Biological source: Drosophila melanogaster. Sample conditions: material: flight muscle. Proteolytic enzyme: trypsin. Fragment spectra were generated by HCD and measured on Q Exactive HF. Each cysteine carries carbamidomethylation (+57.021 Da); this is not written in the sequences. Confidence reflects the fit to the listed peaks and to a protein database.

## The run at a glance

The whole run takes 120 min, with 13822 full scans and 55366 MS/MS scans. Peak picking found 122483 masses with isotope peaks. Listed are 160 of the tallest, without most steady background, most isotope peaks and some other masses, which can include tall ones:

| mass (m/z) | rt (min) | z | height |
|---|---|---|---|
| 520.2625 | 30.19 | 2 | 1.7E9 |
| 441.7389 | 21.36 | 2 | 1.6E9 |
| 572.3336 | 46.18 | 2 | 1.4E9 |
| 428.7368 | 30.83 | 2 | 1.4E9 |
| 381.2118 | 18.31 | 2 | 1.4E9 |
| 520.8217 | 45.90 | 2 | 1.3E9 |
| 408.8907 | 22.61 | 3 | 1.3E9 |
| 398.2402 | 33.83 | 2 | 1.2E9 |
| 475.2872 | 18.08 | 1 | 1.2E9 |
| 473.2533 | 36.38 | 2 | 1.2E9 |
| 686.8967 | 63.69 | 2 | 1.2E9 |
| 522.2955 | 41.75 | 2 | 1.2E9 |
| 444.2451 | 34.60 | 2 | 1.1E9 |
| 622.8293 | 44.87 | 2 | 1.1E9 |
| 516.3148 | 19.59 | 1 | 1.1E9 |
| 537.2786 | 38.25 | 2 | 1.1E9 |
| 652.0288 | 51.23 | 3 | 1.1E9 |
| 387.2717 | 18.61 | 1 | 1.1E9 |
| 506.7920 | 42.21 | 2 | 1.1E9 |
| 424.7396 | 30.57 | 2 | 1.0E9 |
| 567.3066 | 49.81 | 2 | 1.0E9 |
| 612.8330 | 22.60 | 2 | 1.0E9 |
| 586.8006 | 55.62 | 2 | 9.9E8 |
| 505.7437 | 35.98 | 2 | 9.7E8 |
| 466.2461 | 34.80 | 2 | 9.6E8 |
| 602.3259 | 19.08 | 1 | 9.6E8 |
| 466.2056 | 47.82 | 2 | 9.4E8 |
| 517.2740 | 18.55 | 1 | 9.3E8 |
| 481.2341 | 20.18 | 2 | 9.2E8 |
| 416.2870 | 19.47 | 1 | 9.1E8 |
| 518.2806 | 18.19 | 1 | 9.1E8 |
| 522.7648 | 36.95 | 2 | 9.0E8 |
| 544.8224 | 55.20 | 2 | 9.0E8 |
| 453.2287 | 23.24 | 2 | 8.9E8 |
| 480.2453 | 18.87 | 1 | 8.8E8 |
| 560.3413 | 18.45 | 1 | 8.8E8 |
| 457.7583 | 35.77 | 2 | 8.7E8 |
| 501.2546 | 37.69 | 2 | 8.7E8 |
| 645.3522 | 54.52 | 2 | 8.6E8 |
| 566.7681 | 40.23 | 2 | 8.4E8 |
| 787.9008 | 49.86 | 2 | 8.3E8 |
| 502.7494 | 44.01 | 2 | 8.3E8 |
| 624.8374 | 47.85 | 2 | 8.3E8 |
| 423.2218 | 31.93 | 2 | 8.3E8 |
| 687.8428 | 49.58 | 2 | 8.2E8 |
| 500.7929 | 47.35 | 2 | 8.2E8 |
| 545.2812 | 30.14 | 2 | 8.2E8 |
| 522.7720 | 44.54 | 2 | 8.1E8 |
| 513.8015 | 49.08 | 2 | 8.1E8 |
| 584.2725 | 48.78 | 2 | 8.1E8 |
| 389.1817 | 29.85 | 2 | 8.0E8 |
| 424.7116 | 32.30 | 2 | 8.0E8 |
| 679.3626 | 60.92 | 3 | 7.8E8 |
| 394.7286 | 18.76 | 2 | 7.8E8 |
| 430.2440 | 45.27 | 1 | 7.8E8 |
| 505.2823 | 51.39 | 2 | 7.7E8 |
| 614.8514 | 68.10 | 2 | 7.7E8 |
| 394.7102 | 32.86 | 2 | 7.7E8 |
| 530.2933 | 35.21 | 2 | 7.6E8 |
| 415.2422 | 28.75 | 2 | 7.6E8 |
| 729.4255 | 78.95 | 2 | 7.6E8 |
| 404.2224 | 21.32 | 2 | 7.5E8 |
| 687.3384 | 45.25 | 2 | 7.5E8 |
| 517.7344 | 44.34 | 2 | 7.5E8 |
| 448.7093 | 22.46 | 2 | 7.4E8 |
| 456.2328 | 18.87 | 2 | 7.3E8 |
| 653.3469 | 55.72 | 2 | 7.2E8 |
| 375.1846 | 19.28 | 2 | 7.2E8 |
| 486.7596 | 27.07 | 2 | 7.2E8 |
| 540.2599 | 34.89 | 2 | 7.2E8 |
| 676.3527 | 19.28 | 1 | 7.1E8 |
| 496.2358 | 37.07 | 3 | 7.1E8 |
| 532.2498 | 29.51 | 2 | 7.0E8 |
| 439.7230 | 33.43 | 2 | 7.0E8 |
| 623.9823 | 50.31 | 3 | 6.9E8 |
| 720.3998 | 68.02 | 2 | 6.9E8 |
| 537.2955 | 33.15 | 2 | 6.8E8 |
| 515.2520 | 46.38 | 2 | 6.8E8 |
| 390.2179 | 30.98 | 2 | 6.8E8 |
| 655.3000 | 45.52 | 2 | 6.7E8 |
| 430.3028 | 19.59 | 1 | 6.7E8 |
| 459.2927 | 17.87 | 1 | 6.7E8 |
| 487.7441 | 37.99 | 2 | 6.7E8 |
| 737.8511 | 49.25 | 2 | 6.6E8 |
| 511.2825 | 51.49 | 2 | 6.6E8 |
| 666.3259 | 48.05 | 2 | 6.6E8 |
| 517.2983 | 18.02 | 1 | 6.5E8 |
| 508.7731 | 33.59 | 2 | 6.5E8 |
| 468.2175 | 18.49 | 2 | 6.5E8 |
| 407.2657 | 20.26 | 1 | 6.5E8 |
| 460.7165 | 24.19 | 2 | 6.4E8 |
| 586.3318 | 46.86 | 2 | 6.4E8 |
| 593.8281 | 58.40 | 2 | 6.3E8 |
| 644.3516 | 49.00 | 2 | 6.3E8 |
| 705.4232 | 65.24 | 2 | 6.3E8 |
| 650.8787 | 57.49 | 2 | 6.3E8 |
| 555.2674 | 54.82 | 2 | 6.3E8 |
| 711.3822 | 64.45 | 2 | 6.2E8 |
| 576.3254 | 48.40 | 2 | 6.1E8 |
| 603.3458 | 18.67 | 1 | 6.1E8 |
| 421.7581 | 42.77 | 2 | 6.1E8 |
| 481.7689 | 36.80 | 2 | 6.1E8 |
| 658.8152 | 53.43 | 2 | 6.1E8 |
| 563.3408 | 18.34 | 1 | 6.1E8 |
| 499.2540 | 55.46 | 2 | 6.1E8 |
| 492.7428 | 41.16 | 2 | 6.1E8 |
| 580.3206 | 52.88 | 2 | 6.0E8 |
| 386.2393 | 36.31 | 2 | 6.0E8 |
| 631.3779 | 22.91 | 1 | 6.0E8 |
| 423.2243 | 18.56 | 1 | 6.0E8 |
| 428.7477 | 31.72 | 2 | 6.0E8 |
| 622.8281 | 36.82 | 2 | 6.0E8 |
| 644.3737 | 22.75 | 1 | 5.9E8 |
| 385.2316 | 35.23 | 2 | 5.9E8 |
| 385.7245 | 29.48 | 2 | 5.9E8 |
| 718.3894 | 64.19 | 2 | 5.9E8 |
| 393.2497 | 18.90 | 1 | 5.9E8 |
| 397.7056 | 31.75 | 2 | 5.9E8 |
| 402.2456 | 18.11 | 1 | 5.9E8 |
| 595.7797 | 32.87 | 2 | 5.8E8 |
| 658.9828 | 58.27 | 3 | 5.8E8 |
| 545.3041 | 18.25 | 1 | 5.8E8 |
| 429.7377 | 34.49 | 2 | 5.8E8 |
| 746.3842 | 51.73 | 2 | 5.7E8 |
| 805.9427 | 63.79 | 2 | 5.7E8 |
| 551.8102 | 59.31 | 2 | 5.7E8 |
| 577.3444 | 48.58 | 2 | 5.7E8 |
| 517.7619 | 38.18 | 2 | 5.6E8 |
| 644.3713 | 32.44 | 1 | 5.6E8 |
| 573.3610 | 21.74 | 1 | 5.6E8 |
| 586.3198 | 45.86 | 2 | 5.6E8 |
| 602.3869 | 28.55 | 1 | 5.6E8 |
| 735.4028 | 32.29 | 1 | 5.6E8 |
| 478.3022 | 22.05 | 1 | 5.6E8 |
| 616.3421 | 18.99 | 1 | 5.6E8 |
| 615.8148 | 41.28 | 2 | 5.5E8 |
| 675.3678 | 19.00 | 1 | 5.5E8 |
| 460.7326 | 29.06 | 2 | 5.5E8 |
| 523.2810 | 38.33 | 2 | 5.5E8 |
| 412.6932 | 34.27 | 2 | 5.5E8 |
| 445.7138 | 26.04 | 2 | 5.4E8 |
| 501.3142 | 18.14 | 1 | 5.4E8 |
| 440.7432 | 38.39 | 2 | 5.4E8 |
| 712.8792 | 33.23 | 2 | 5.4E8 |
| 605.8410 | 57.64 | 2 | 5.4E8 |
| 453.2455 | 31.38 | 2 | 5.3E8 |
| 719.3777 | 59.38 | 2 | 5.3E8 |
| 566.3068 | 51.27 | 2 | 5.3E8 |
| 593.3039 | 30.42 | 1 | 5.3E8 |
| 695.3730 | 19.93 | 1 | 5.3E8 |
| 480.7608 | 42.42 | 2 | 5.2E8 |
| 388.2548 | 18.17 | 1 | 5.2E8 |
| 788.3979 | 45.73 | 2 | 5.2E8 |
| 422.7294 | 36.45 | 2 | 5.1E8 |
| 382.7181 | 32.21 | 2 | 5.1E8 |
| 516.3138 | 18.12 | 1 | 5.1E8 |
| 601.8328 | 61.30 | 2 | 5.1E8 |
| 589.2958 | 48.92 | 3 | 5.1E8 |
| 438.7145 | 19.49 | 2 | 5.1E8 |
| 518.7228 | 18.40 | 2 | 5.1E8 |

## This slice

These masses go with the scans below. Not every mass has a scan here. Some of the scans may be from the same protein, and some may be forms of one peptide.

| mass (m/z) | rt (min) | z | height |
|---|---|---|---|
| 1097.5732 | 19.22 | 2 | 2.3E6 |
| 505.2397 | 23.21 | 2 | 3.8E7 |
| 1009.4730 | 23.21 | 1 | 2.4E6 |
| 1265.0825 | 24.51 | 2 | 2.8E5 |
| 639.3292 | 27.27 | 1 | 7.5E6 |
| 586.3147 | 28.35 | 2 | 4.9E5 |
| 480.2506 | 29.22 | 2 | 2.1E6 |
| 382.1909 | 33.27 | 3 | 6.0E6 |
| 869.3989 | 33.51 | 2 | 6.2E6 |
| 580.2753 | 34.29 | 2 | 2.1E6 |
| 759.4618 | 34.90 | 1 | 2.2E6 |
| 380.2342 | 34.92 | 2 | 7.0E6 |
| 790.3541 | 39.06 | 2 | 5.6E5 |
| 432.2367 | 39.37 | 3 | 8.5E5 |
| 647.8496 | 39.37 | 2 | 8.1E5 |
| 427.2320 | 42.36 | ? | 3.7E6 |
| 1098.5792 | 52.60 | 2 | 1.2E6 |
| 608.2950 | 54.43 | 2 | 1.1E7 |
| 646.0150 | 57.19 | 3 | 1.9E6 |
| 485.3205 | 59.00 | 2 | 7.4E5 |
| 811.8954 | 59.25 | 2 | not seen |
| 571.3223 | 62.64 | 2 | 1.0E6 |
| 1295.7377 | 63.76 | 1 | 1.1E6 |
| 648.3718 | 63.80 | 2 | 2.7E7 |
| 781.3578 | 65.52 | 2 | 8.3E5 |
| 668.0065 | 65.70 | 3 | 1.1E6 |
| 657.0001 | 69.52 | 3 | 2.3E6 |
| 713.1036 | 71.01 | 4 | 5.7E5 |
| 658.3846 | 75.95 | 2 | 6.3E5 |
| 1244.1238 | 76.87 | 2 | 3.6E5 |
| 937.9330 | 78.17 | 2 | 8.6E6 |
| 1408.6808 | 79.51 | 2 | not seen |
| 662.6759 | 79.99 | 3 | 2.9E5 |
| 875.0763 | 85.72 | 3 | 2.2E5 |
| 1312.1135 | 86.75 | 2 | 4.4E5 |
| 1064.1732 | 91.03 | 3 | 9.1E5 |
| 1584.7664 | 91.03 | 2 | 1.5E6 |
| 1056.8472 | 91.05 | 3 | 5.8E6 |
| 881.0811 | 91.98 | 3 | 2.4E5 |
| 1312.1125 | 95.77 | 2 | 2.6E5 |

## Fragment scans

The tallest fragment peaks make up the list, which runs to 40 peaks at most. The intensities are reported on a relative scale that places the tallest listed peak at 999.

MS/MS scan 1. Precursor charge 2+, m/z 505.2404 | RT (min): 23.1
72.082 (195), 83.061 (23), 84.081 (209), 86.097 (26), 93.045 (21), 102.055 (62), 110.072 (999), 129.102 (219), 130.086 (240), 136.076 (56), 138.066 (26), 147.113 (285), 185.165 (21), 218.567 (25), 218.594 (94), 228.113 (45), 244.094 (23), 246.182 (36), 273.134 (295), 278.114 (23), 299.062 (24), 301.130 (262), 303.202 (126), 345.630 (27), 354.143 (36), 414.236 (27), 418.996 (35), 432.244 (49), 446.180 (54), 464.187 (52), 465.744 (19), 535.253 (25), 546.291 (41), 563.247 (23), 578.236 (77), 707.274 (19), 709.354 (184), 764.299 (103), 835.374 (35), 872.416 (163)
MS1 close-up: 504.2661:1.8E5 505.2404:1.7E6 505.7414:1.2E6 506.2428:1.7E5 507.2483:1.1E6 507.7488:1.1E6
Peak identities: y1 +K (147.113), y2 +V (246.182), y3 +G (303.202), y4 +E (432.244), y5 +N (546.291), y6 +Y (709.354), y7 +Y (872.416), b2 +HY (301.130), b4 +YN (578.236), b5 +E (707.274), b5++ (354.143), b6 +G (764.299), y1-H2O (129.102), y1-NH3 (130.086), y4-H2O (414.236), b3-H2O (446.180), b5-NH3++ (345.630), a2 (273.134), NE internal (244.094), YN internal (278.114), Imm-V (72.082), Imm-K-NH3 (84.081), Imm-E (102.055), Imm-H (110.072), Imm-Y (136.076)
First choice: HYYNEGVK - 0.99

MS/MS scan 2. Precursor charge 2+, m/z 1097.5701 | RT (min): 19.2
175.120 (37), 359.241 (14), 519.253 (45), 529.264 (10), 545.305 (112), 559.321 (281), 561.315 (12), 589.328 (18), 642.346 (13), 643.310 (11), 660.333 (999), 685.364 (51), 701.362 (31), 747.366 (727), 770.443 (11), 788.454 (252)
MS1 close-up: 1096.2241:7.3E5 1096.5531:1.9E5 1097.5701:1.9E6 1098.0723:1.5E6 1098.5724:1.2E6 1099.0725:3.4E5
Peak identities: none made
First choice: unassigned

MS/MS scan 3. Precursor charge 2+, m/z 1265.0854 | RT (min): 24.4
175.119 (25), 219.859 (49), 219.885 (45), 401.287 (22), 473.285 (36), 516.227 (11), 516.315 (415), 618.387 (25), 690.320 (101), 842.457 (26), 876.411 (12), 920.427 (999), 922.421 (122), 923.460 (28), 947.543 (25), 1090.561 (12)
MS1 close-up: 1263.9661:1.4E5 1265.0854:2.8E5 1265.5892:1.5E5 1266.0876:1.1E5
Peak identities: none made
First choice: not identified

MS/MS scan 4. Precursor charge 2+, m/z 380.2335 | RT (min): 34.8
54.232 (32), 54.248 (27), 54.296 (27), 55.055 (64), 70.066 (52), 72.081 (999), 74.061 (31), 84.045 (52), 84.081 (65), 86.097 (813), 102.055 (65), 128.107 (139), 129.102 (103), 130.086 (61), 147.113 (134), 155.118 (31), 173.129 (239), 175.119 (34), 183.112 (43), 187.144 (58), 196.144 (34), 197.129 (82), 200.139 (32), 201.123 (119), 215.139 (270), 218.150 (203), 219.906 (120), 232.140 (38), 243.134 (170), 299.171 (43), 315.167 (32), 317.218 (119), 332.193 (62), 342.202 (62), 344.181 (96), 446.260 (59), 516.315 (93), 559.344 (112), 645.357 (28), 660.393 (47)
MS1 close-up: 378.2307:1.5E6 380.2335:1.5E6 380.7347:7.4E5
Peak identities: y1 +K (147.113), y2 +A (218.150), y3 +V (317.218), y4 +E (446.260), y5 +L (559.344), y6 +T (660.393), b2 +VT (201.123), y1-H2O (129.102), y1-NH3 (130.086), y2-H2O (200.139), b2-H2O (183.112), a2 (173.129), TL-CO internal (187.144), TL-H2O internal (197.129), TL internal (215.139), LE internal (243.134), LEV internal (342.202), TLE internal (344.181), Imm-V (72.081), Imm-T (74.061), Imm-E-H2O (84.045), Imm-K-NH3 (84.081), Imm-L/I (86.097), Imm-E (102.055)
First choice: VTLEVAK - 0.99

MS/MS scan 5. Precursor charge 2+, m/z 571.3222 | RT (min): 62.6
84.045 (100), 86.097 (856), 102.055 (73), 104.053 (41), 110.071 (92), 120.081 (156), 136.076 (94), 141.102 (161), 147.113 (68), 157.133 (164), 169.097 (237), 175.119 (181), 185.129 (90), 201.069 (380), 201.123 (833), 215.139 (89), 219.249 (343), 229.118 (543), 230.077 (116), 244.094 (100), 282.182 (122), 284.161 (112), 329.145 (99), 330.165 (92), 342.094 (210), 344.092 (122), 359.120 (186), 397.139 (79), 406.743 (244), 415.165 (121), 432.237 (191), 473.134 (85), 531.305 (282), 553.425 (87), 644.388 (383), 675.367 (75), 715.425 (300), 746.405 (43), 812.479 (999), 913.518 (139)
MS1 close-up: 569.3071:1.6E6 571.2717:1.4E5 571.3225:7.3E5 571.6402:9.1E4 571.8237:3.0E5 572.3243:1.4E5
Peak identities: y1 +R (175.119), y3 +AW (432.237), y4 +V (531.305), y5 +L (644.388), y6 +A (715.425), y7 +P (812.479), y7++ (406.743), y8 +T (913.518), b2 +DL (229.118), b3 +T (330.165), a2 (201.123), PA-CO internal (141.102), AL-CO internal (157.133), PA internal (169.097), AL internal (185.129), LT internal (215.139), PAL internal (282.182), Imm-L/I (86.097)
First choice: DLTPALVAWR - 0.99

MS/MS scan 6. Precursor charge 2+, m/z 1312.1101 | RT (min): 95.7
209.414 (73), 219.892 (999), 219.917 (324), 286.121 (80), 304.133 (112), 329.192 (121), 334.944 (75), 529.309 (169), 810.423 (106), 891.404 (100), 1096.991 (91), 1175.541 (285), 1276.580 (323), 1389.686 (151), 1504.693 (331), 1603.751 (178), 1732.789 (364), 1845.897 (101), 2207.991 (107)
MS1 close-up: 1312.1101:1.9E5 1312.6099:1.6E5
Peak identities: y3 +GPR (329.192), y5 +SI (529.309), y11 (1175.541), y12 +T (1276.580), y13 +L (1389.686), y14 +D (1504.693), y15 +V (1603.751), y16 +E (1732.789), y17 +I (1845.897), b3 +MTA (304.133), b8 (891.404), b3-H2O (286.121)
First choice: MTAINSCIEVDLTGQVCSDSIGPR - 0.90

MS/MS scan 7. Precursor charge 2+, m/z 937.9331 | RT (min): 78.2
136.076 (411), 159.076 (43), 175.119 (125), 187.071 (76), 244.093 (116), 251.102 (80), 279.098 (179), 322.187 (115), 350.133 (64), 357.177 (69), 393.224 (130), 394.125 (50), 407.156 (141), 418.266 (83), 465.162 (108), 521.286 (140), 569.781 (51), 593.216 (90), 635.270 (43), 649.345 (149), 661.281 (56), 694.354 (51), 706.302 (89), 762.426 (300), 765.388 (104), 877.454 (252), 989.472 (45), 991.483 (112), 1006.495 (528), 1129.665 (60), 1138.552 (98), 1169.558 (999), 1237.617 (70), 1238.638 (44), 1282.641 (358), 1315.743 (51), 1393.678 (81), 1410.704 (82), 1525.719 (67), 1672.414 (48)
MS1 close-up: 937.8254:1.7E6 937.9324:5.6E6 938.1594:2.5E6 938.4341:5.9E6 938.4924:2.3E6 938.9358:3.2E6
Peak identities: y1 +R (175.119), y2 +F (322.187), y3 +A (393.224), y4 +Q (521.286), y5 +Q (649.345), y6 +L (762.426), y7 +D (877.454), y8 +E (1006.495), y9 +Y (1169.558), y10 +L (1282.641), y11 +Q (1410.704), y12 +D (1525.719), b2 +AD (187.071), b3 +Y (350.133), b4 +D (465.162), b5 +Q (593.216), b6 +L (706.302), y8-NH3 (989.472), y11-NH3 (1393.678), a2 (159.076), DQ internal (244.093), DY-CO internal (251.102), DY internal (279.098), DQL internal (357.177), DYD internal (394.125), YDQ internal (407.156), Imm-Y (136.076)
First choice: ADYDQLYEDLQQAFR - 0.99

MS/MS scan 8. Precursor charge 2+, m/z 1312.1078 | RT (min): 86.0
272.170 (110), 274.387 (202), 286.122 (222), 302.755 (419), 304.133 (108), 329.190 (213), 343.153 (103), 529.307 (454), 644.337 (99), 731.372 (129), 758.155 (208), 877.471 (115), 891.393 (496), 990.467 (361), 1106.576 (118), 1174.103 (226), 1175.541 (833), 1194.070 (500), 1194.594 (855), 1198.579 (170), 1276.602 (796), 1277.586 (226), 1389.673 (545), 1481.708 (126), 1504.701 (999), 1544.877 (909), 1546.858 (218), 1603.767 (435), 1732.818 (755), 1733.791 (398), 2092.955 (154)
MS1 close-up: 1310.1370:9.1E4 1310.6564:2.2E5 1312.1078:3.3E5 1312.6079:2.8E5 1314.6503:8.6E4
Same precursor as scan 6, but 10 min earlier. Recurring here: that scan's b8, y3, y5, y11, y12, y13, y14 and y15.
Peak identities: y2 +PR (272.170), y3 +G (329.190), y5 +SI (529.307), y6 +D (644.337), y7 +S (731.372), y9 +VC (990.467), y11 +GQ (1175.541), y12 +T (1276.602), y13 +L (1389.673), y14 +D (1504.701), y15 +V (1603.767), y19 (2092.955), b3 +MTA (304.133), b8 (891.393), b16 (1732.818), b3-H2O (286.122)
First choice: MTAINSCIEVDLTGQVCSDSIGPR - 0.99

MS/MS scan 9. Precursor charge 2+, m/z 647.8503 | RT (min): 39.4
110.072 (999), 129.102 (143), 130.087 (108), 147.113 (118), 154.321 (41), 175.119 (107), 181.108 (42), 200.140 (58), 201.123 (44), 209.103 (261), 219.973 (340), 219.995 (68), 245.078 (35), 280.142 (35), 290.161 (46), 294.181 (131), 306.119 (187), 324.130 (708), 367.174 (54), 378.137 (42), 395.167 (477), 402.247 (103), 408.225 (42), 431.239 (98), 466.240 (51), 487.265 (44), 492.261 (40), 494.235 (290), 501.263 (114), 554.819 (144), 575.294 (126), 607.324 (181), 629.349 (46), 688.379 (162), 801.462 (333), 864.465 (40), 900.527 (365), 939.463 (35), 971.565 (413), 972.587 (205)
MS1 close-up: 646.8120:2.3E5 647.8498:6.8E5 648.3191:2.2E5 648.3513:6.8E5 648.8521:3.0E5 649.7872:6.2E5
Peak identities: y1 +K (147.113), y2 +F (294.181), y3 +H (431.239), y5 +GS (575.294), y6 +I (688.379), y7 +I (801.462), y8 +V (900.527), y9 +A (971.565), y10++ +H (554.819), b3 +DAH (324.130), b4 +A (395.167), b5 +V (494.235), b6 +I (607.324), b9 +IGS (864.465), b10++ +H (501.263), y1-H2O (129.102), y1-NH3 (130.087), b3-H2O (306.119), b10-H2O++ (492.261), a4 (367.174), a5 (466.240), AH-CO internal (181.108), AH internal (209.103), AHA internal (280.142), Imm-H (110.072)
First choice: DAHAVIIGSHFK - 0.99

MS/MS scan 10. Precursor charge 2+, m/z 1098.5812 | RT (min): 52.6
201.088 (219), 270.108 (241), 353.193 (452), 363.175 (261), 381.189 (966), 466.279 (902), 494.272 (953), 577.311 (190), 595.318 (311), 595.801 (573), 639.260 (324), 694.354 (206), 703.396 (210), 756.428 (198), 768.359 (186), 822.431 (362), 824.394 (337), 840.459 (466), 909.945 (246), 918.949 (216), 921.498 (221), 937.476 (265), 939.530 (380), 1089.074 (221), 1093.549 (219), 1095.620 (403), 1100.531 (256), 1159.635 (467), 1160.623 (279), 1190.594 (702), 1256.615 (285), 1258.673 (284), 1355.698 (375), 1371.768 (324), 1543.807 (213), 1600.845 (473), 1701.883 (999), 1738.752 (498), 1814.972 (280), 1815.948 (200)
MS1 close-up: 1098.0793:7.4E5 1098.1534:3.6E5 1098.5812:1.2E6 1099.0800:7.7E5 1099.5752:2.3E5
Peak identities: y6 (703.396), y7 +H (840.459), y8 +V (939.530), y10 +GV (1095.620), y11 +Y (1258.673), y12 +L (1371.768), y14 +GD (1543.807), y15 +G (1600.845), y16 +T (1701.883), y17 +I (1814.972), b4 (381.189), b5 +I (494.272), b6 +T (595.318), b9 +GGD (824.394), b10 +L (937.476), b11 +Y (1100.531), b13 +GV (1256.615), b14 +V (1355.698), b18++ (918.949), b4-H2O (363.175), b6-H2O (577.311), b18-H2O++ (909.945), a4 (353.193), a5 (466.279), precursor-H2O++ (1089.074)
First choice: VGSHITGGDLYGVVHENTLVK picked at isotope +1 - 0.99

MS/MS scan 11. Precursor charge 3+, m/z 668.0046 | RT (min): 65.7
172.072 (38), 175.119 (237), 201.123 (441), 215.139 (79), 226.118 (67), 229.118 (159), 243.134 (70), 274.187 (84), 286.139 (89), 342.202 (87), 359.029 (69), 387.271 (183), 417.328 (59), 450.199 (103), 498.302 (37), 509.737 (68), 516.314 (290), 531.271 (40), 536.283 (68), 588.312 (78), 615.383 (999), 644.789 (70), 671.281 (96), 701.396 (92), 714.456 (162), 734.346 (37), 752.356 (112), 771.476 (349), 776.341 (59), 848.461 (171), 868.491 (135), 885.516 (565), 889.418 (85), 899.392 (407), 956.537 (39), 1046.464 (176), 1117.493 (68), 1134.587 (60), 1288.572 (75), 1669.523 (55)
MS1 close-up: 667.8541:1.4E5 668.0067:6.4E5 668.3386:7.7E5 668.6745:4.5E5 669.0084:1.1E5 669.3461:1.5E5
Peak identities: y1 +R (175.119), y2 +V (274.187), y3 +L (387.271), y4 +E (516.314), y5 +V (615.383), y6 +V (714.456), y7 +G (771.476), y8 +N (885.516), b2 +DL (229.118), b3 +G (286.139), b5 +IH (536.283), b7 +SE (752.356), b8 +M[Oxidation] (899.392), b8++ (450.199), b9 +F (1046.464), b10 +A (1117.493), b12 +NG (1288.572), b12++ (644.789), y4-H2O (498.302), y8-NH3 (868.491), b7-H2O (734.346), a2 (201.123), NG internal (172.072), EL-CO internal (215.139), EL internal (243.134), VEL internal (342.202)
First choice: DLGIHSEM[Oxidation]FANGVVELVR - 0.99

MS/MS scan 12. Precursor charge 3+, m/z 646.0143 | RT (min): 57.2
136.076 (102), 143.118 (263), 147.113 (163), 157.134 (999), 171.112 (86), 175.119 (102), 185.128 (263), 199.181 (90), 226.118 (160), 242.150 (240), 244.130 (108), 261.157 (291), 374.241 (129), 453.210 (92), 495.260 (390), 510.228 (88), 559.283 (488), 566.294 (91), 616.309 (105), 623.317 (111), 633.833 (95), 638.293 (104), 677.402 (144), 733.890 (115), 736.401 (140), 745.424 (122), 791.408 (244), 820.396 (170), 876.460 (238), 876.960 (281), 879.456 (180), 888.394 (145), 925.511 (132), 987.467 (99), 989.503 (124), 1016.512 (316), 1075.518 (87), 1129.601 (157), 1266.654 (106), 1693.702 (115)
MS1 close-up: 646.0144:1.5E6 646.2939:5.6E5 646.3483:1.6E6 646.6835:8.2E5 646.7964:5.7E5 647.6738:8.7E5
Peak identities: y1 +K (147.113), y2 +N (261.157), y3 +L (374.241), y6 +VGF (677.402), y8 +SD (879.456), y9 +H (1016.512), y10 +L (1129.601), y11 +H (1266.654), y11++ (633.833), y13++ +TV (733.890), y14++ +D (791.408), y16++ +GI (876.460), b2 +AL (185.128), b3 +G (242.150), y2-NH3 (244.130), a2 (157.134), LG-CO internal (143.118), LG internal (171.112), DTVH internal (453.210), y16++ 13C (876.960)
First choice: ALGIDTVHLHSDVGFLNK - 0.99

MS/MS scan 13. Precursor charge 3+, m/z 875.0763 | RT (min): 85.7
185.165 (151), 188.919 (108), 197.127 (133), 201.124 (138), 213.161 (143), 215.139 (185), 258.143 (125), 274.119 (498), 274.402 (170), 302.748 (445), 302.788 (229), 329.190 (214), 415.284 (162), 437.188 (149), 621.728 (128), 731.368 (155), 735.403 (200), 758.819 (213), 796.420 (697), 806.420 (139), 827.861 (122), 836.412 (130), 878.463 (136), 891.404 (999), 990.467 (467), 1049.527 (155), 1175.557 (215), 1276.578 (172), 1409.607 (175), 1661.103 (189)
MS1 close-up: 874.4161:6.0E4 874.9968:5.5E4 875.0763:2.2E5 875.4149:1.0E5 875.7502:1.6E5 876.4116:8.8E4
Same neutral mass as scan 6, in a different charge state, but 10 min earlier. The peaks in common include that scan's b8, y3, y11 and y12.
Peak identities: y3 +GPR (329.190), y7 (731.368), y9 +VC (990.467), y11 +GQ (1175.557), y12 +T (1276.578), b8 (891.404), SIG internal (258.143)
First choice: MTAINSCIEVDLTGQVCSDSIGPR - 0.90

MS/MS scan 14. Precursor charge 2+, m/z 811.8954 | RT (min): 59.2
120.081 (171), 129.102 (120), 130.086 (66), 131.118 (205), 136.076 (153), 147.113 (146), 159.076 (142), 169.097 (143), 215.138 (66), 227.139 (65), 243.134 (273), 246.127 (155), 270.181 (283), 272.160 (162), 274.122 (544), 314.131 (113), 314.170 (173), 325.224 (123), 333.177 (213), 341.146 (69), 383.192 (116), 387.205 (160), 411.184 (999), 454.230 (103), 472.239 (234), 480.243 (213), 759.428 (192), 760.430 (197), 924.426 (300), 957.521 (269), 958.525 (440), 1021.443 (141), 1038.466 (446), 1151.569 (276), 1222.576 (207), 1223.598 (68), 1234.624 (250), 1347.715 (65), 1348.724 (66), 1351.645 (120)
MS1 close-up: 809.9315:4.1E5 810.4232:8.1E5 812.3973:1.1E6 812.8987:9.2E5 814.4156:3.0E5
Peak identities: y1 +K (147.113), y3 +GE (333.177), y4 +F (480.243), y8 (924.426), y9 +N (1038.466), y11 +AI (1222.576), y12 +E (1351.645), b2 +SA (159.076), b3 +L (272.160), b5 +EA (472.239), y1-H2O (129.102), y1-NH3 (130.086), y9-NH3 (1021.443), b4-H2O (383.192), b5-H2O (454.230), ALE internal (314.170), Imm-F (120.081)
First choice: SALEAINGCNLFGEK - 0.99

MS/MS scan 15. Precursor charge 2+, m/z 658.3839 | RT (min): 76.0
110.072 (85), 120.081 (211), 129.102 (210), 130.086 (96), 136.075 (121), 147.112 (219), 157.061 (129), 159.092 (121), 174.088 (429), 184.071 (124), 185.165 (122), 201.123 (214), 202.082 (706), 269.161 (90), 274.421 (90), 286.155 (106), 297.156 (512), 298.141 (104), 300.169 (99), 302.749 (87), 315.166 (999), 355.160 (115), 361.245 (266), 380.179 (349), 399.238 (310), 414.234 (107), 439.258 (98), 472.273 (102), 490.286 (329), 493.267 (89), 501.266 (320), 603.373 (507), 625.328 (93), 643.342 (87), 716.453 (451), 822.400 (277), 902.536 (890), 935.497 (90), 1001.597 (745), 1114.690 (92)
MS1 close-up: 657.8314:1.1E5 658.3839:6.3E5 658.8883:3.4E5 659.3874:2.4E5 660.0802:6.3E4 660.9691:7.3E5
Peak identities: y1 +K (147.112), y3 +TI (361.245), y4 +E (490.286), y5 +I (603.373), y6 +L (716.453), y7 +W (902.536), y8 +V (1001.597), y9 +I (1114.690), b2 +NS (202.082), b3 +I (315.166), b4 +V (414.234), y1-H2O (129.102), y1-NH3 (130.086), y4-H2O (472.273), b2-H2O (184.071), b3-H2O (297.156), b3-NH3 (298.141), a2 (174.088), SI internal (201.123), VW internal (286.155), WL internal (300.169), IVW internal (399.238), Imm-W (159.092)
First choice: NSIVWLIETIK - 0.99

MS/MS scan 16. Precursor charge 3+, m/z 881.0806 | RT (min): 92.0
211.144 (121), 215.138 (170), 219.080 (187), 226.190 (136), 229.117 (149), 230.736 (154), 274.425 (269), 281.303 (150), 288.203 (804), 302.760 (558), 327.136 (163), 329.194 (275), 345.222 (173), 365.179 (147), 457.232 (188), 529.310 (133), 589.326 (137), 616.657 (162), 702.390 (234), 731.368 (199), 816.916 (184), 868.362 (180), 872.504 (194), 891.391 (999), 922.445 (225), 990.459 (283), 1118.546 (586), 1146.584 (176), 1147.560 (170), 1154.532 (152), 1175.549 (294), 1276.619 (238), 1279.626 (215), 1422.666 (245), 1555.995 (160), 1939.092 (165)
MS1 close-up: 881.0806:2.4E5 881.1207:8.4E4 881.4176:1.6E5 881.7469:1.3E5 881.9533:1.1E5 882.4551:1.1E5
Peak identities: y3 +GPR (329.194), y5 +SI (529.310), y7 +SD (731.368), y8 +C (891.391), y9 +V (990.459), y10 +Q (1118.546), y11 +G (1175.549), y12 +T (1276.619), IEVD internal (457.232)
First choice: M[Oxidation]TAINSCIEVDLTGQVCSDSIGPR picked at isotope +2 - 0.85

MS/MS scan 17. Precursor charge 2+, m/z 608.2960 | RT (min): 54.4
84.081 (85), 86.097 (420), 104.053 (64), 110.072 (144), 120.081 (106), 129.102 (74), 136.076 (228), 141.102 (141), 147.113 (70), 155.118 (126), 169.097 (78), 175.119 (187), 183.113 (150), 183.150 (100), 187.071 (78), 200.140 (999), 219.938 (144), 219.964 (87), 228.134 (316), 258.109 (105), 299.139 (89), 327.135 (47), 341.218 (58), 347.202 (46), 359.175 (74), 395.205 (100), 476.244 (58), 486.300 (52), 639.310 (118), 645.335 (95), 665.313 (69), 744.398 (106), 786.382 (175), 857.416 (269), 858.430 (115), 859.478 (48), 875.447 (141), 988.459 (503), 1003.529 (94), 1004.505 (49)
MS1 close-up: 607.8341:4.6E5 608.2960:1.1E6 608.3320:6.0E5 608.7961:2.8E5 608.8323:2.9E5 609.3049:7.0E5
Peak identities: y1 +R (175.119), y3 +TA (347.202), y4 +E (476.244), y5 +Y (639.310), y6 +F (786.382), y7 +A (857.416), y8 +M (988.459), b2 +NI (228.134), b3 +M (359.175), a2 (200.140), Imm-L/I (86.097), Imm-M (104.053), Imm-F (120.081), Imm-Y (136.076)
First choice: NIMAFYETAR - 0.99
Looks chimeric with: NILMVANEVGR [z=2] - b3 (341.218), y6 (645.335), y7 (744.398), y8 (875.447)

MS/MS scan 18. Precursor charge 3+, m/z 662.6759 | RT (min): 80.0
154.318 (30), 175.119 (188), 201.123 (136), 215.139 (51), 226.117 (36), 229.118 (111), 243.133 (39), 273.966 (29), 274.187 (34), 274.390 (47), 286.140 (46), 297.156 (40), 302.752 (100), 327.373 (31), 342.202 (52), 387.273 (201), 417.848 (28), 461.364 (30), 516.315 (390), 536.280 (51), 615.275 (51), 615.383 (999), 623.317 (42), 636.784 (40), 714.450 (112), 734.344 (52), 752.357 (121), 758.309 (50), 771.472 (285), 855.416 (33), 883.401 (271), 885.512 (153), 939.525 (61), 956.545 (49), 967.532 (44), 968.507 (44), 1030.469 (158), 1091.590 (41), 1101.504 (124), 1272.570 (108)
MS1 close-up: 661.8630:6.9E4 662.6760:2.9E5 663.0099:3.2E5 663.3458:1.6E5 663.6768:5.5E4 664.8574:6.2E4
Against scan 11, this peptide measures about 15.99 Da lighter. Shared peaks include scan 11's y1, y2, y3, y4, y5, y6, y7 and y8. Shifted by that mass, divided by the ion's charge: that scan's b8 to 883.401, b9 to 1030.469, b10 to 1101.504, b12 to 1272.570, b12++ to 636.784.
Peak identities: y1 +R (175.119), y2 +V (274.187), y3 +L (387.273), y4 +E (516.315), y5 +V (615.383), y6 +V (714.450), y7 +G (771.472), y8 +N (885.512), y9 +A (956.545), b2 +DL (229.118), b3 +G (286.140), b5 +IH (536.280), b6 +S (623.317), b7 +E (752.357), b8 +M (883.401), b9 +F (1030.469), b10 +A (1101.504), b12 +NG (1272.570), b12++ (636.784), y9-NH3 (939.525), b7-H2O (734.344), a2 (201.123), EL-CO internal (215.139), EL internal (243.133), VEL internal (342.202)
First choice: DLGIHSEMFANGVVELVR - 0.99

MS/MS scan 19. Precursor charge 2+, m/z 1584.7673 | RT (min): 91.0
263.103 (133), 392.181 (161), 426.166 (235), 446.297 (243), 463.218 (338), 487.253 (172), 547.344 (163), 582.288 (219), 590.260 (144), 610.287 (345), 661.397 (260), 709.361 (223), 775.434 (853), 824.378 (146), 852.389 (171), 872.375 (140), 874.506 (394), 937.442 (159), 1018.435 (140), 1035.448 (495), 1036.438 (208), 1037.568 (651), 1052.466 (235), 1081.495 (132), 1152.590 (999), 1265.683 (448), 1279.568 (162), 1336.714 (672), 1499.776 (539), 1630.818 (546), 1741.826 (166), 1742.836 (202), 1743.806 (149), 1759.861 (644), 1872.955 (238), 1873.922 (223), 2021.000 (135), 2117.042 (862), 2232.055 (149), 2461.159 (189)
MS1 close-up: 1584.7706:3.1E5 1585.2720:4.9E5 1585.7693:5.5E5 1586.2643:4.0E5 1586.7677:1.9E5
Peak identities: y4 (446.297), y5 +T (547.344), y6 +N (661.397), y7 +N (775.434), y8 +V (874.506), y9 +Y (1037.568), y10 +D (1152.590), y11 +I (1265.683), y12 +A (1336.714), y13 +Y (1499.776), y14 +M (1630.818), y15 +E (1759.861), y16 +I (1872.955), y18 +PF (2117.042), b4 (463.218), b5 +F (610.287), b6 +V (709.361), b7 +D (824.378), b9 +NN (1052.466), y15-H2O (1741.826), y15-NH3 (1742.836), b9-NH3 (1035.448), b11-NH3 (1279.568), DF internal (263.103), LYD internal (392.181), YDF internal (426.166), PFIE internal (487.253)
First choice: ALYDFVDNNPFIEMYAIDYVNNTSIVK - 0.99

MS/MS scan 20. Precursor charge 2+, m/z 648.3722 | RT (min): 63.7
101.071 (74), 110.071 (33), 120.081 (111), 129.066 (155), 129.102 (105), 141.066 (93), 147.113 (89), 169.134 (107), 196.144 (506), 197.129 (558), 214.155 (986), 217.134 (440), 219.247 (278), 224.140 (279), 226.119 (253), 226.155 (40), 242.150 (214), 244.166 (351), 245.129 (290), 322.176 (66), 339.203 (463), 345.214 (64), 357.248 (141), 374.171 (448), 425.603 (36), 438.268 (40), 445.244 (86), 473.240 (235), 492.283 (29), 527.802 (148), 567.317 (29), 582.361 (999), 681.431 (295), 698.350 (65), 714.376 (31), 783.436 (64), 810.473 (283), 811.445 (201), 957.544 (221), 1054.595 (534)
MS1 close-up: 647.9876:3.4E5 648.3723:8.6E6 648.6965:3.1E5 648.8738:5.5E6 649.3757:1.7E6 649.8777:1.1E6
Peak identities: y1 +K (147.113), y2 +P (244.166), y3 +L (357.248), y5 +PQ (582.361), y6 +V (681.431), y7 +E (810.473), y8 +F (957.544), y9 +P (1054.595), y9++ (527.802), b2 +QL (242.150), b3 +P (339.203), b6 +FEV (714.376), b7 +P (811.445), y1-H2O (129.102), y2-H2O (226.155), b2-H2O (224.140), b3-NH3 (322.176), a1 (101.071), a2 (214.155), a7 (783.436), VP-CO internal (169.134), VP internal (197.129), PF-CO internal (217.134), PQ internal (226.119), PF internal (245.129), PFE internal (374.171), VPQL internal (438.268), PFEV internal (473.240), PFEVPQ internal (698.350), Imm-F (120.081)
First choice: QLPFEVPQLPK - 0.99

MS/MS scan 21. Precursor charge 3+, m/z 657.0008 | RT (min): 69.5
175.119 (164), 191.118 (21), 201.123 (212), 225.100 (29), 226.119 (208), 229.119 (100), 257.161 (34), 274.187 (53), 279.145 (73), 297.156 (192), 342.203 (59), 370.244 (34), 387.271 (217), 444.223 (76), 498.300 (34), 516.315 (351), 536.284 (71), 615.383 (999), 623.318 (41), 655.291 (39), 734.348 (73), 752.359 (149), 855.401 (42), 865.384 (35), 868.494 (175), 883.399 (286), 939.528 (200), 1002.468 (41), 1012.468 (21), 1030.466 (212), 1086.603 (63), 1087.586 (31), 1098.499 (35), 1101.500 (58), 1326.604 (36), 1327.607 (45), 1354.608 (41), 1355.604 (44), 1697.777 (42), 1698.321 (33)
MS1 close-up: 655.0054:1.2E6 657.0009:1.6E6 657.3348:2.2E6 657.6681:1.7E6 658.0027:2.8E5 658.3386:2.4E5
Compared with scan 18, the neutral mass is about 17.03 Da lighter. The peaks in common include scan 18's b8, b9, b10, y1, y2, y3, y4 and y5. Moved by the same mass: scan 18's y8 to 868.494, y9 to 939.528.
Peak identities: y1 +R (175.119), y2 +V (274.187), y3 +L (387.271), y4 +E (516.315), y5 +V (615.383), y8 +N[Ammonia-loss]GV (868.494), y9 +A (939.528), y10 +F (1086.603), b2 +DL (229.119), b5 +GIH (536.284), b6 +S (623.318), b7 +E (752.359), b8 +M (883.399), b9 +F (1030.466), b10 +A (1101.500), b13 +N[Ammonia-loss]GV (1354.608), y2-NH3 (257.161), y3-NH3 (370.244), y4-H2O (498.300), b7-H2O (734.348), b8-H2O (865.384), b9-H2O (1012.468), a2 (201.123), a8 (855.401), a9 (1002.468), HS internal (225.100), VEL internal (342.203), b13 13C (1355.604)
First choice: DLGIHSEMFAN[Ammonia-loss]GVVELVR - 0.70

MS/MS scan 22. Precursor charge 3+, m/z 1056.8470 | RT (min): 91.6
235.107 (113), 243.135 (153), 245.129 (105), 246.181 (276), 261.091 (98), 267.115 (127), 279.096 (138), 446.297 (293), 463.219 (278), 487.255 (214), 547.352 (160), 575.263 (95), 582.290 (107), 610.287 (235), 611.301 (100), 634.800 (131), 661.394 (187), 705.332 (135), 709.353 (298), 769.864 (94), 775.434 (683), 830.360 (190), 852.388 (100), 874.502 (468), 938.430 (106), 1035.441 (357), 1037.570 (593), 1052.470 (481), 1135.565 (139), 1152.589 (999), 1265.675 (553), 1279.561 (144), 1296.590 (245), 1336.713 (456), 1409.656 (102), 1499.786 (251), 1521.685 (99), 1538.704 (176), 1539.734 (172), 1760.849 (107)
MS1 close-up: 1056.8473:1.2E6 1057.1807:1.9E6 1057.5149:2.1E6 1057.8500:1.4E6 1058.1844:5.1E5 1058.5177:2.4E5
The same neutral mass as scan 19, in a different charge state. Shared peaks include that scan's y6, y7, y8, y9, y10, y11, y12 and y13.
Peak identities: y2 +VK (246.181), y4 +SI (446.297), y5 +T (547.352), y6 +N (661.394), y7 +N (775.434), y8 +V (874.502), y9 +Y (1037.570), y10 +D (1152.589), y11 +I (1265.675), y12 +A (1336.713), y13 +Y (1499.786), b4 (463.219), b5 +F (610.287), b6 +V (709.353), b8 +DN (938.430), b9 +N (1052.470), b11 +PF (1296.590), b12 +I (1409.656), b13 +E (1538.704), y10-NH3 (1135.565), b9-NH3 (1035.441), b11-NH3 (1279.561), b13-NH3 (1521.685), a5 (582.290), YA internal (235.107), IE internal (243.135), PF internal (245.129), EM internal (261.091), YD internal (279.096), PFIE internal (487.255)
First choice: ALYDFVDNNPFIEMYAIDYVNNTSIVK - 0.99

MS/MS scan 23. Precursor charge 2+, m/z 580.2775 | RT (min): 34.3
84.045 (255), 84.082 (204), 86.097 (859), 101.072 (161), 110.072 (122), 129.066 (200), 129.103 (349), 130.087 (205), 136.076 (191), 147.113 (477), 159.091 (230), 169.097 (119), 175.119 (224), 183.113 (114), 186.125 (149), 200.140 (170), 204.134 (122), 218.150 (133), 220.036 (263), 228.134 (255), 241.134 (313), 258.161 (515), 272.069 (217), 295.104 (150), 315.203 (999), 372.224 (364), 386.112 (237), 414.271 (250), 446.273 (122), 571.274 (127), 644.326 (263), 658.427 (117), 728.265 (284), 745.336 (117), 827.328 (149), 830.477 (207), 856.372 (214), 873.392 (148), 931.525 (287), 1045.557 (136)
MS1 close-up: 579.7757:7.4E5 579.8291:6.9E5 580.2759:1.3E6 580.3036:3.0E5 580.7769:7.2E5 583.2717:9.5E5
Peak identities: y1 +K (147.113), y2 +A (218.150), y3 +P (315.203), y4 +V (414.271), y6 +DD (644.326), y1-H2O (129.103), y1-NH3 (130.087), y2-H2O (200.140), b2-NH3 (272.069), b3-NH3 (386.112), b6-H2O (728.265), b7-H2O (827.328), a1 (101.072), precursor-H2O++ (571.274), PA internal (169.097), Imm-Q-NH3 (84.045), Imm-K-NH3 (84.082), Imm-L/I (86.097)
First choice: QCNIDDVPAK - 0.99
Looks chimeric with: INTGDLVNGKK [z=2] - b2 (228.134), y4 (446.273), y6 (658.427), y8 (830.477), y9 (931.525)

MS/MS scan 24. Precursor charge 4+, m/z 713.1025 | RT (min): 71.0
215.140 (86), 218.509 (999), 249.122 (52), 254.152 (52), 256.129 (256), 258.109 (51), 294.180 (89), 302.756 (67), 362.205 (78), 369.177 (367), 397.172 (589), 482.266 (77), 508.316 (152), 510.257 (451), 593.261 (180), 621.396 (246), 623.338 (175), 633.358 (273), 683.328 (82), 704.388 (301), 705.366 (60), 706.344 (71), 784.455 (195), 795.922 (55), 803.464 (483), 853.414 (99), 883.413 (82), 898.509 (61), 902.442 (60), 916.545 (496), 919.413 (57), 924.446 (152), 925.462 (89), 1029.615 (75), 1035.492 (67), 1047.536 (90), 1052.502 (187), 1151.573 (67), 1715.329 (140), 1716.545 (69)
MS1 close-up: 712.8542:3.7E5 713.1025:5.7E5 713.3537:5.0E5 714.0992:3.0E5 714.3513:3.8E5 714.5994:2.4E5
Peak identities: y2 +FK (294.180), y4 +TL (508.316), y5 +L (621.396), y6 +Y (784.455), y7 +N (898.509), b13++ (683.328), b17++ (883.413), b4-NH3 (369.177)
First choice: GQLSDALTHYHAAVEGDANNYLTLFK picked at isotope +1 - 0.75; alternatively GQLSDALTHYHAAVEGDAN[Deamidated]NYLTLFK - 0.10
The 1 Da shift has two readings: isotope or deamidation.

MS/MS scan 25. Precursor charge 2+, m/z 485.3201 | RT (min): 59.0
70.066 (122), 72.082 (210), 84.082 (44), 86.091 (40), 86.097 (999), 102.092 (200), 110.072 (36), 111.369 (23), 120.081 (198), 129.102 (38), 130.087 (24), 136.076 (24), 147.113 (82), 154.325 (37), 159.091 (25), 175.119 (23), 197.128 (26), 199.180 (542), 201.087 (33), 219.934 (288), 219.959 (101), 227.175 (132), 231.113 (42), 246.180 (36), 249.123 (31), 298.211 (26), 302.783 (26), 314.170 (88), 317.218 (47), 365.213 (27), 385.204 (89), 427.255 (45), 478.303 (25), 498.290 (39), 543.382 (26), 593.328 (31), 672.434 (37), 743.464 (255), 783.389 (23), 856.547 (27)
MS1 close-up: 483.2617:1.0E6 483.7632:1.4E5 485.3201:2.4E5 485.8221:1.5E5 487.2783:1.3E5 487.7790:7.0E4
Peak identities: y1 +K (147.113), y2 +V (246.180), y3 +A (317.218), y5 +IL (543.382), y6 +E (672.434), y7 +A (743.464), y8 +L (856.547), b2 +LL (227.175), b3 +A (298.211), b4 +E (427.255), y1-H2O (129.102), y1-NH3 (130.087), a2 (199.180), AE internal (201.087), LAE internal (314.170), Imm-V (72.082), Imm-K-NH3 (84.082), Imm-L/I (86.097)
First choice: LLAEILAVK - 0.99

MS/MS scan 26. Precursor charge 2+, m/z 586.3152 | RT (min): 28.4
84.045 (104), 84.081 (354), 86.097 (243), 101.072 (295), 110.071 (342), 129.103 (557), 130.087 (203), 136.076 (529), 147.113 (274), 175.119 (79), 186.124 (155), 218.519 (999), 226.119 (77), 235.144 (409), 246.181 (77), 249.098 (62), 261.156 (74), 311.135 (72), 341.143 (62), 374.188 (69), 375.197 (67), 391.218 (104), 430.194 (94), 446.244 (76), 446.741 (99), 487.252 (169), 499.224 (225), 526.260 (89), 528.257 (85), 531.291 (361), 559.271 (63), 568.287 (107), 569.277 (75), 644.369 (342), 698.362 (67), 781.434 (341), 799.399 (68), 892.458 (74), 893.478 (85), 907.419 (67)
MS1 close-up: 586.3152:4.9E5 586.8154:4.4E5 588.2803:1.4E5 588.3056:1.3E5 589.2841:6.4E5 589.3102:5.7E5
Peak identities: y1 +K (147.113), y2 +N (261.156), y3 +N (375.197), y5 +GV (531.291), y6 +L (644.369), y7 +H (781.434), y7++ (391.218), b4 (528.257), b6 +LG (698.362), y1-H2O (129.103), y1-NH3 (130.087), y8-NH3 (892.458), y8-NH3++ (446.741), b8-H2O (893.478), a2 (235.144), Imm-Q-NH3 (84.045), Imm-K-NH3 (84.081), Imm-L/I (86.097), Imm-Q (101.072), Imm-H (110.071), Imm-Y (136.076)
First choice: VYQHLGVNNK - 0.99

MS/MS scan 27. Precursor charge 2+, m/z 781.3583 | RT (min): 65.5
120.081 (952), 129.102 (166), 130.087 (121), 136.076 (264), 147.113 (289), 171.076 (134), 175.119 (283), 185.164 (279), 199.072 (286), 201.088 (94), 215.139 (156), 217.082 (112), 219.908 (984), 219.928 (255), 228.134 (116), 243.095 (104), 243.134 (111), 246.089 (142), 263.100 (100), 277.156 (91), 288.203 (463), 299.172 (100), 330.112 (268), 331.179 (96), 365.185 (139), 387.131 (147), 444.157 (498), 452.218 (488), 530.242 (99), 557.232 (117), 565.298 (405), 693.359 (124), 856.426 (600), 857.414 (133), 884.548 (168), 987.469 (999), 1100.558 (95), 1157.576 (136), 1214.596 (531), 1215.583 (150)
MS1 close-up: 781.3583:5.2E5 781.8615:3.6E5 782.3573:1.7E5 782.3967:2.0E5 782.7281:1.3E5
Peak identities: y1 +K (147.113), y3 +SM (365.185), y4 +S (452.218), y5 +L (565.298), y6 +Q (693.359), y7 +Y (856.426), y8 +M (987.469), y9 +I (1100.558), y10 +G (1157.576), y11 +G (1214.596), b2 +ES (217.082), y1-H2O (129.102), y1-NH3 (130.087), b2-H2O (199.072), b3-H2O (330.112), b4-H2O (387.131), b5-H2O (444.157), b6-H2O (557.232), GGI internal (228.134), MGG internal (246.089), Imm-Y (136.076)
First choice: ESMGGIMYQLSSMK - 0.99

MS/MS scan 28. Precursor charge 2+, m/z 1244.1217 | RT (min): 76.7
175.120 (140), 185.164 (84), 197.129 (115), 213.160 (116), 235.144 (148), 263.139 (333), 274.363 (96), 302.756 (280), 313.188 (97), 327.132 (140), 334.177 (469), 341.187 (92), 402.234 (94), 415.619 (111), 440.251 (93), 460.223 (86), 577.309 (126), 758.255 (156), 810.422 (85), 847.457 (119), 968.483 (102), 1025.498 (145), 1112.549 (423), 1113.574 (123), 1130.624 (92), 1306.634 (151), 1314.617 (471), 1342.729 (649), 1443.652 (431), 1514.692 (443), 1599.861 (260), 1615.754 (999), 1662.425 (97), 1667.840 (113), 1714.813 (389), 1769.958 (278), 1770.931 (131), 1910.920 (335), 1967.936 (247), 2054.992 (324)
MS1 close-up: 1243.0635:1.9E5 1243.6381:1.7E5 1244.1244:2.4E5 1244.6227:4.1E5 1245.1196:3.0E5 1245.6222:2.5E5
Peak identities: y1 +R (175.120), y6 (810.422), y8 +SA (968.483), y9 +G (1025.498), y10 +S (1112.549), y12 +AM (1314.617), y13 +E (1443.652), y14 +A (1514.692), y15 +T (1615.754), y16 +V (1714.813), y18 +PV (1910.920), y19 +G (1967.936), y20 +S (2054.992), b2 +VY (263.139), b3 +A (334.177), b6 +VSG (577.309), a2 (235.144), LV-CO internal (185.164), PV internal (197.129), LV internal (213.160)
First choice: VYAVSGPVVTAEAMSGSAMYELVR - 0.99

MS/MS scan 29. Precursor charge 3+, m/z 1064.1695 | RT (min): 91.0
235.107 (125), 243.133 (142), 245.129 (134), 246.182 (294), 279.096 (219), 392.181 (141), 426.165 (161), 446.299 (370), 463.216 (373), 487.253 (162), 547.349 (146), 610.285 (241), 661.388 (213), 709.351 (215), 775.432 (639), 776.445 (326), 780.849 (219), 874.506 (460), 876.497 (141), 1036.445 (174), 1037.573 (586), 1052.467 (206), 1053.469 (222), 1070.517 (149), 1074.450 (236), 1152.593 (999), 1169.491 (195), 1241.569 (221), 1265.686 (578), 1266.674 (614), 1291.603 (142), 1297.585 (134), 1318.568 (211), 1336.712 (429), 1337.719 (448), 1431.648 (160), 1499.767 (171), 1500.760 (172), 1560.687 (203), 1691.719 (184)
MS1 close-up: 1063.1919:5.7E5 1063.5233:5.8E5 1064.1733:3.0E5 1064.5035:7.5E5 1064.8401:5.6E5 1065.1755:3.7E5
Peak identities: none made
First choice: none found

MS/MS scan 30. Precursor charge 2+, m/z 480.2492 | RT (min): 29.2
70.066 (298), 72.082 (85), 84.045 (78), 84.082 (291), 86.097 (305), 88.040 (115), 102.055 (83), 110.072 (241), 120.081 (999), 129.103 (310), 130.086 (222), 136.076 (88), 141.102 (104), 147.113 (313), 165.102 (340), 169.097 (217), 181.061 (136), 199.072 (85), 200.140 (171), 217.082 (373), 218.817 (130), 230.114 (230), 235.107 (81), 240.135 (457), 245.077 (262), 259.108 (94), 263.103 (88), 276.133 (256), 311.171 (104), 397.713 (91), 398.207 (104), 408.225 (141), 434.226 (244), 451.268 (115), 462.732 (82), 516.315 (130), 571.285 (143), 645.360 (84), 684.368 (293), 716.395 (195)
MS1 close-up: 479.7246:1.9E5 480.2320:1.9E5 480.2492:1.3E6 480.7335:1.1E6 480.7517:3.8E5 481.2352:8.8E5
Peak identities: y1 +K (147.113), y4 +TGE (434.226), y5 +H (571.285), y6 +L (684.368), b2 +FQ (276.133), y1-H2O (129.103), y1-NH3 (130.086), y7-H2O++ (397.713), y7-NH3++ (398.207), b2-NH3 (259.108), Imm-E-H2O (84.045), Imm-K-NH3 (84.082), Imm-L/I (86.097), Imm-E (102.055), Imm-H (110.072), Imm-F (120.081)
First choice: FQLHTGEK - 0.99

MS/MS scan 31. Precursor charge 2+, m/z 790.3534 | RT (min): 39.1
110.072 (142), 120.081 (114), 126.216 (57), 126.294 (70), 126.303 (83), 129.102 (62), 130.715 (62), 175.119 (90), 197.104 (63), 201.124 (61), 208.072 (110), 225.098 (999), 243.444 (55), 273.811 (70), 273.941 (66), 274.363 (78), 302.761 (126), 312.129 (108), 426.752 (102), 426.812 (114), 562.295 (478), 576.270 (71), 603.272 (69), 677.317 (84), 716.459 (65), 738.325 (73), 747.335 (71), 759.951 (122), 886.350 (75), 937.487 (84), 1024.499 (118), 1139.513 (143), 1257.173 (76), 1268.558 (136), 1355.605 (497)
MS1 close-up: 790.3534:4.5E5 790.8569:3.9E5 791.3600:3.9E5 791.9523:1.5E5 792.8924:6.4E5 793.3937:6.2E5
Peak identities: y1 +R (175.119), y5 (562.295), y6 +D (677.317), y8 +FL (937.487), y9 +S (1024.499), y10 +D (1139.513), y11 +E (1268.558), y12 +S (1355.605), b2 +SH (225.098), b3 +S (312.129), y13-NH3++ (738.325), a2 (197.104), Imm-H (110.072), Imm-F (120.081)
First choice: SHSEDSFLDGTQTR - 0.99

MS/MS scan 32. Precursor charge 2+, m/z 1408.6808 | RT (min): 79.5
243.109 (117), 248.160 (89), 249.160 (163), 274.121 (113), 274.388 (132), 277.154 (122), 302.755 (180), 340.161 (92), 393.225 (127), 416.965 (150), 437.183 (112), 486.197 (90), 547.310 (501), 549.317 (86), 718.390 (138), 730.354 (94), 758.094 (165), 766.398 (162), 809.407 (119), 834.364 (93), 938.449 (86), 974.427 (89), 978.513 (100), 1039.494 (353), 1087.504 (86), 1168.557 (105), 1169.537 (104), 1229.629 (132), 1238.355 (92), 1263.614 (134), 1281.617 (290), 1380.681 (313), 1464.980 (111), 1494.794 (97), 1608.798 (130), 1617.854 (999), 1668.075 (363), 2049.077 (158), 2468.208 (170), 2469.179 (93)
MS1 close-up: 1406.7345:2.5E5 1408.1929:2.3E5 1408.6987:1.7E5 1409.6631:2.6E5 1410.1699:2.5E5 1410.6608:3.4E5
Peak identities: y2 +TK (248.160), y5 +GEI (547.310), y7 +FD (809.407), y8 +E (938.449), y9 +T (1039.494), y11 +LE (1281.617), y12 +V (1380.681), y14 +DI (1608.798), y22 (2468.208), b2 +YI (277.154), y11-H2O (1263.614), b8-NH3 (834.364), a2 (249.160)
First choice: YIAPAGN[Deamidated]YNLEDIVLETEFDGEITK picked at isotope +1 - 0.70; alternatively YIAPAGNYN[Deamidated]LEDIVLETEFDGEITK picked at isotope +1 - 0.20

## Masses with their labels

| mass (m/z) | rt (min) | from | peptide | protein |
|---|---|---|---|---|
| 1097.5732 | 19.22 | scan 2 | unassigned | - |
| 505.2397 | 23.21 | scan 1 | HYYNEGVK | QIL1 |
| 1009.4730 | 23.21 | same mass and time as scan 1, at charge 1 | HYYNEGVK | QIL1 |
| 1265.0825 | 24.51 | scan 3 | unassigned | - |
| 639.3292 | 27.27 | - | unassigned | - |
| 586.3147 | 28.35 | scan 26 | VYQHLGVNNK | CG8475 |
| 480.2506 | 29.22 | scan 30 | FQLHTGEK | CG8475 |
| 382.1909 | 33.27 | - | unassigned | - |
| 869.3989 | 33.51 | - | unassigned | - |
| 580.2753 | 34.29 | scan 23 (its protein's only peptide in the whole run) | QCNIDDVPAK | Ras64B (rests on one peptide) |
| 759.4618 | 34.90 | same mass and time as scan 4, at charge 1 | VTLEVAK | Vha68-1 |
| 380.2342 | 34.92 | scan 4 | VTLEVAK | Vha68-1 |
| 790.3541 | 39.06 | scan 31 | SHSEDSFLDGTQTR | Apoltp |
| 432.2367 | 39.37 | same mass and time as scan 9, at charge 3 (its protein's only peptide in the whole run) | DAHAVIIGSHFK | RE70135p1 (G2J633) (rests on one peptide) |
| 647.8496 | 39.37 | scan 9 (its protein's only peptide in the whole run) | DAHAVIIGSHFK | RE70135p1 (G2J633) (rests on one peptide) |
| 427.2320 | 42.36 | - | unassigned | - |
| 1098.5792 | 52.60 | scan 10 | VGSHITGGDLYGVVHENTLVK picked at isotope +1 | Vha68-1 |
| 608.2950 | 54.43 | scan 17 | NIMAFYETAR | Vha68-1 |
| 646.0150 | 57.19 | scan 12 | ALGIDTVHLHSDVGFLNK | Apoltp |
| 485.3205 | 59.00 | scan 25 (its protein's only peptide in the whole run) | LLAEILAVK | Cyp9c1 (rests on one peptide) |
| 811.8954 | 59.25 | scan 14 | SALEAINGCNLFGEK | CG8475 |
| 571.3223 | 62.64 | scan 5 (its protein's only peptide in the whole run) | DLTPALVAWR | AIMP2 (rests on one peptide) |
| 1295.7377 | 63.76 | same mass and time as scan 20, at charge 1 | QLPFEVPQLPK | QIL1 |
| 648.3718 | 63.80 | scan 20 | QLPFEVPQLPK | QIL1 |
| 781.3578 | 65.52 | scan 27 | ESMGGIMYQLSSMK | Vha68-1 |
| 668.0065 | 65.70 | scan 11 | DLGIHSEM[Oxidation]FANGVVELVR | GM14349p (Q9VAC1) |
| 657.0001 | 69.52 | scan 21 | DLGIHSEMFAN[Ammonia-loss]GVVELVR (uncertain) | GM14349p (Q9VAC1), if the peptide is right |
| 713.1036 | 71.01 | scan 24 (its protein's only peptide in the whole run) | GQLSDALTHYHAAVEGDANNYLTLFK picked at isotope +1 (uncertain) | P58IPK (rests on one peptide) |
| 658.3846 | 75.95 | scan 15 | NSIVWLIETIK | Apoltp |
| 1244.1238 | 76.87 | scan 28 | VYAVSGPVVTAEAMSGSAMYELVR | Vha68-1 |
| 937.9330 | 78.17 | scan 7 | ADYDQLYEDLQQAFR | Vha68-1 |
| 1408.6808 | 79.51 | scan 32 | YIAPAGN[Deamidated]YNLEDIVLETEFDGEITK picked at isotope +1 (uncertain) | Vha68-1 |
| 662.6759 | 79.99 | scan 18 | DLGIHSEMFANGVVELVR | GM14349p (Q9VAC1) |
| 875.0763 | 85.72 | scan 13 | MTAINSCIEVDLTGQVCSDSIGPR | GM14349p (Q9VAC1) |
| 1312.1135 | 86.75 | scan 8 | MTAINSCIEVDLTGQVCSDSIGPR | GM14349p (Q9VAC1) |
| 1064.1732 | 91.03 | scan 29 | unassigned | - |
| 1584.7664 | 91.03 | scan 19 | ALYDFVDNNPFIEMYAIDYVNNTSIVK | GM14349p (Q9VAC1) |
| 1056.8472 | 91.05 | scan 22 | ALYDFVDNNPFIEMYAIDYVNNTSIVK | GM14349p (Q9VAC1) |
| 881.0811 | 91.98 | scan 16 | M[Oxidation]TAINSCIEVDLTGQVCSDSIGPR picked at isotope +2 | GM14349p (Q9VAC1) |
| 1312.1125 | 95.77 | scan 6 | MTAINSCIEVDLTGQVCSDSIGPR | GM14349p (Q9VAC1) |

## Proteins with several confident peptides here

- Scans 1 and 20: 2 peptides of MICOS complex subunit MIC13 homolog QIL1 (QIL1, Q9VVH3). These scans cover residues 52-62 and 72-79 of its 122 residues.
- Scans 4, 7, 10, 17, 27, 28 and 32: 7 peptides of V-type proton ATPase catalytic subunit A isoform 1 (Vha68-1, P48602). These scans cover residues 19-42, 140-160, 175-199, 504-510, 540-549, 569-582 and 596-610 of its 614 residues.
- Scans 6, 8, 11, 13, 16, 18, 19 and 22: 3 peptides of GM14349p (anon-WO0153538.36, Q9VAC1). These scans cover residues 272-289, 315-341 and 346-369 of its 477 residues. Scan 21 may belong here too.
- Scans 12, 15 and 31: 3 peptides of Apolipoprotein lipid transfer particle (Apoltp, Q7KTG2). These scans cover residues 1334-1347, 2491-2508 and 3422-3432 of its 4333 residues.
- Scans 14, 26 and 30: 3 peptides of Probable phosphorylase b kinase regulatory subunit beta (CG8475, Q9VLS1). These scans cover residues 154-161, 245-259 and 524-533 of its 1093 residues.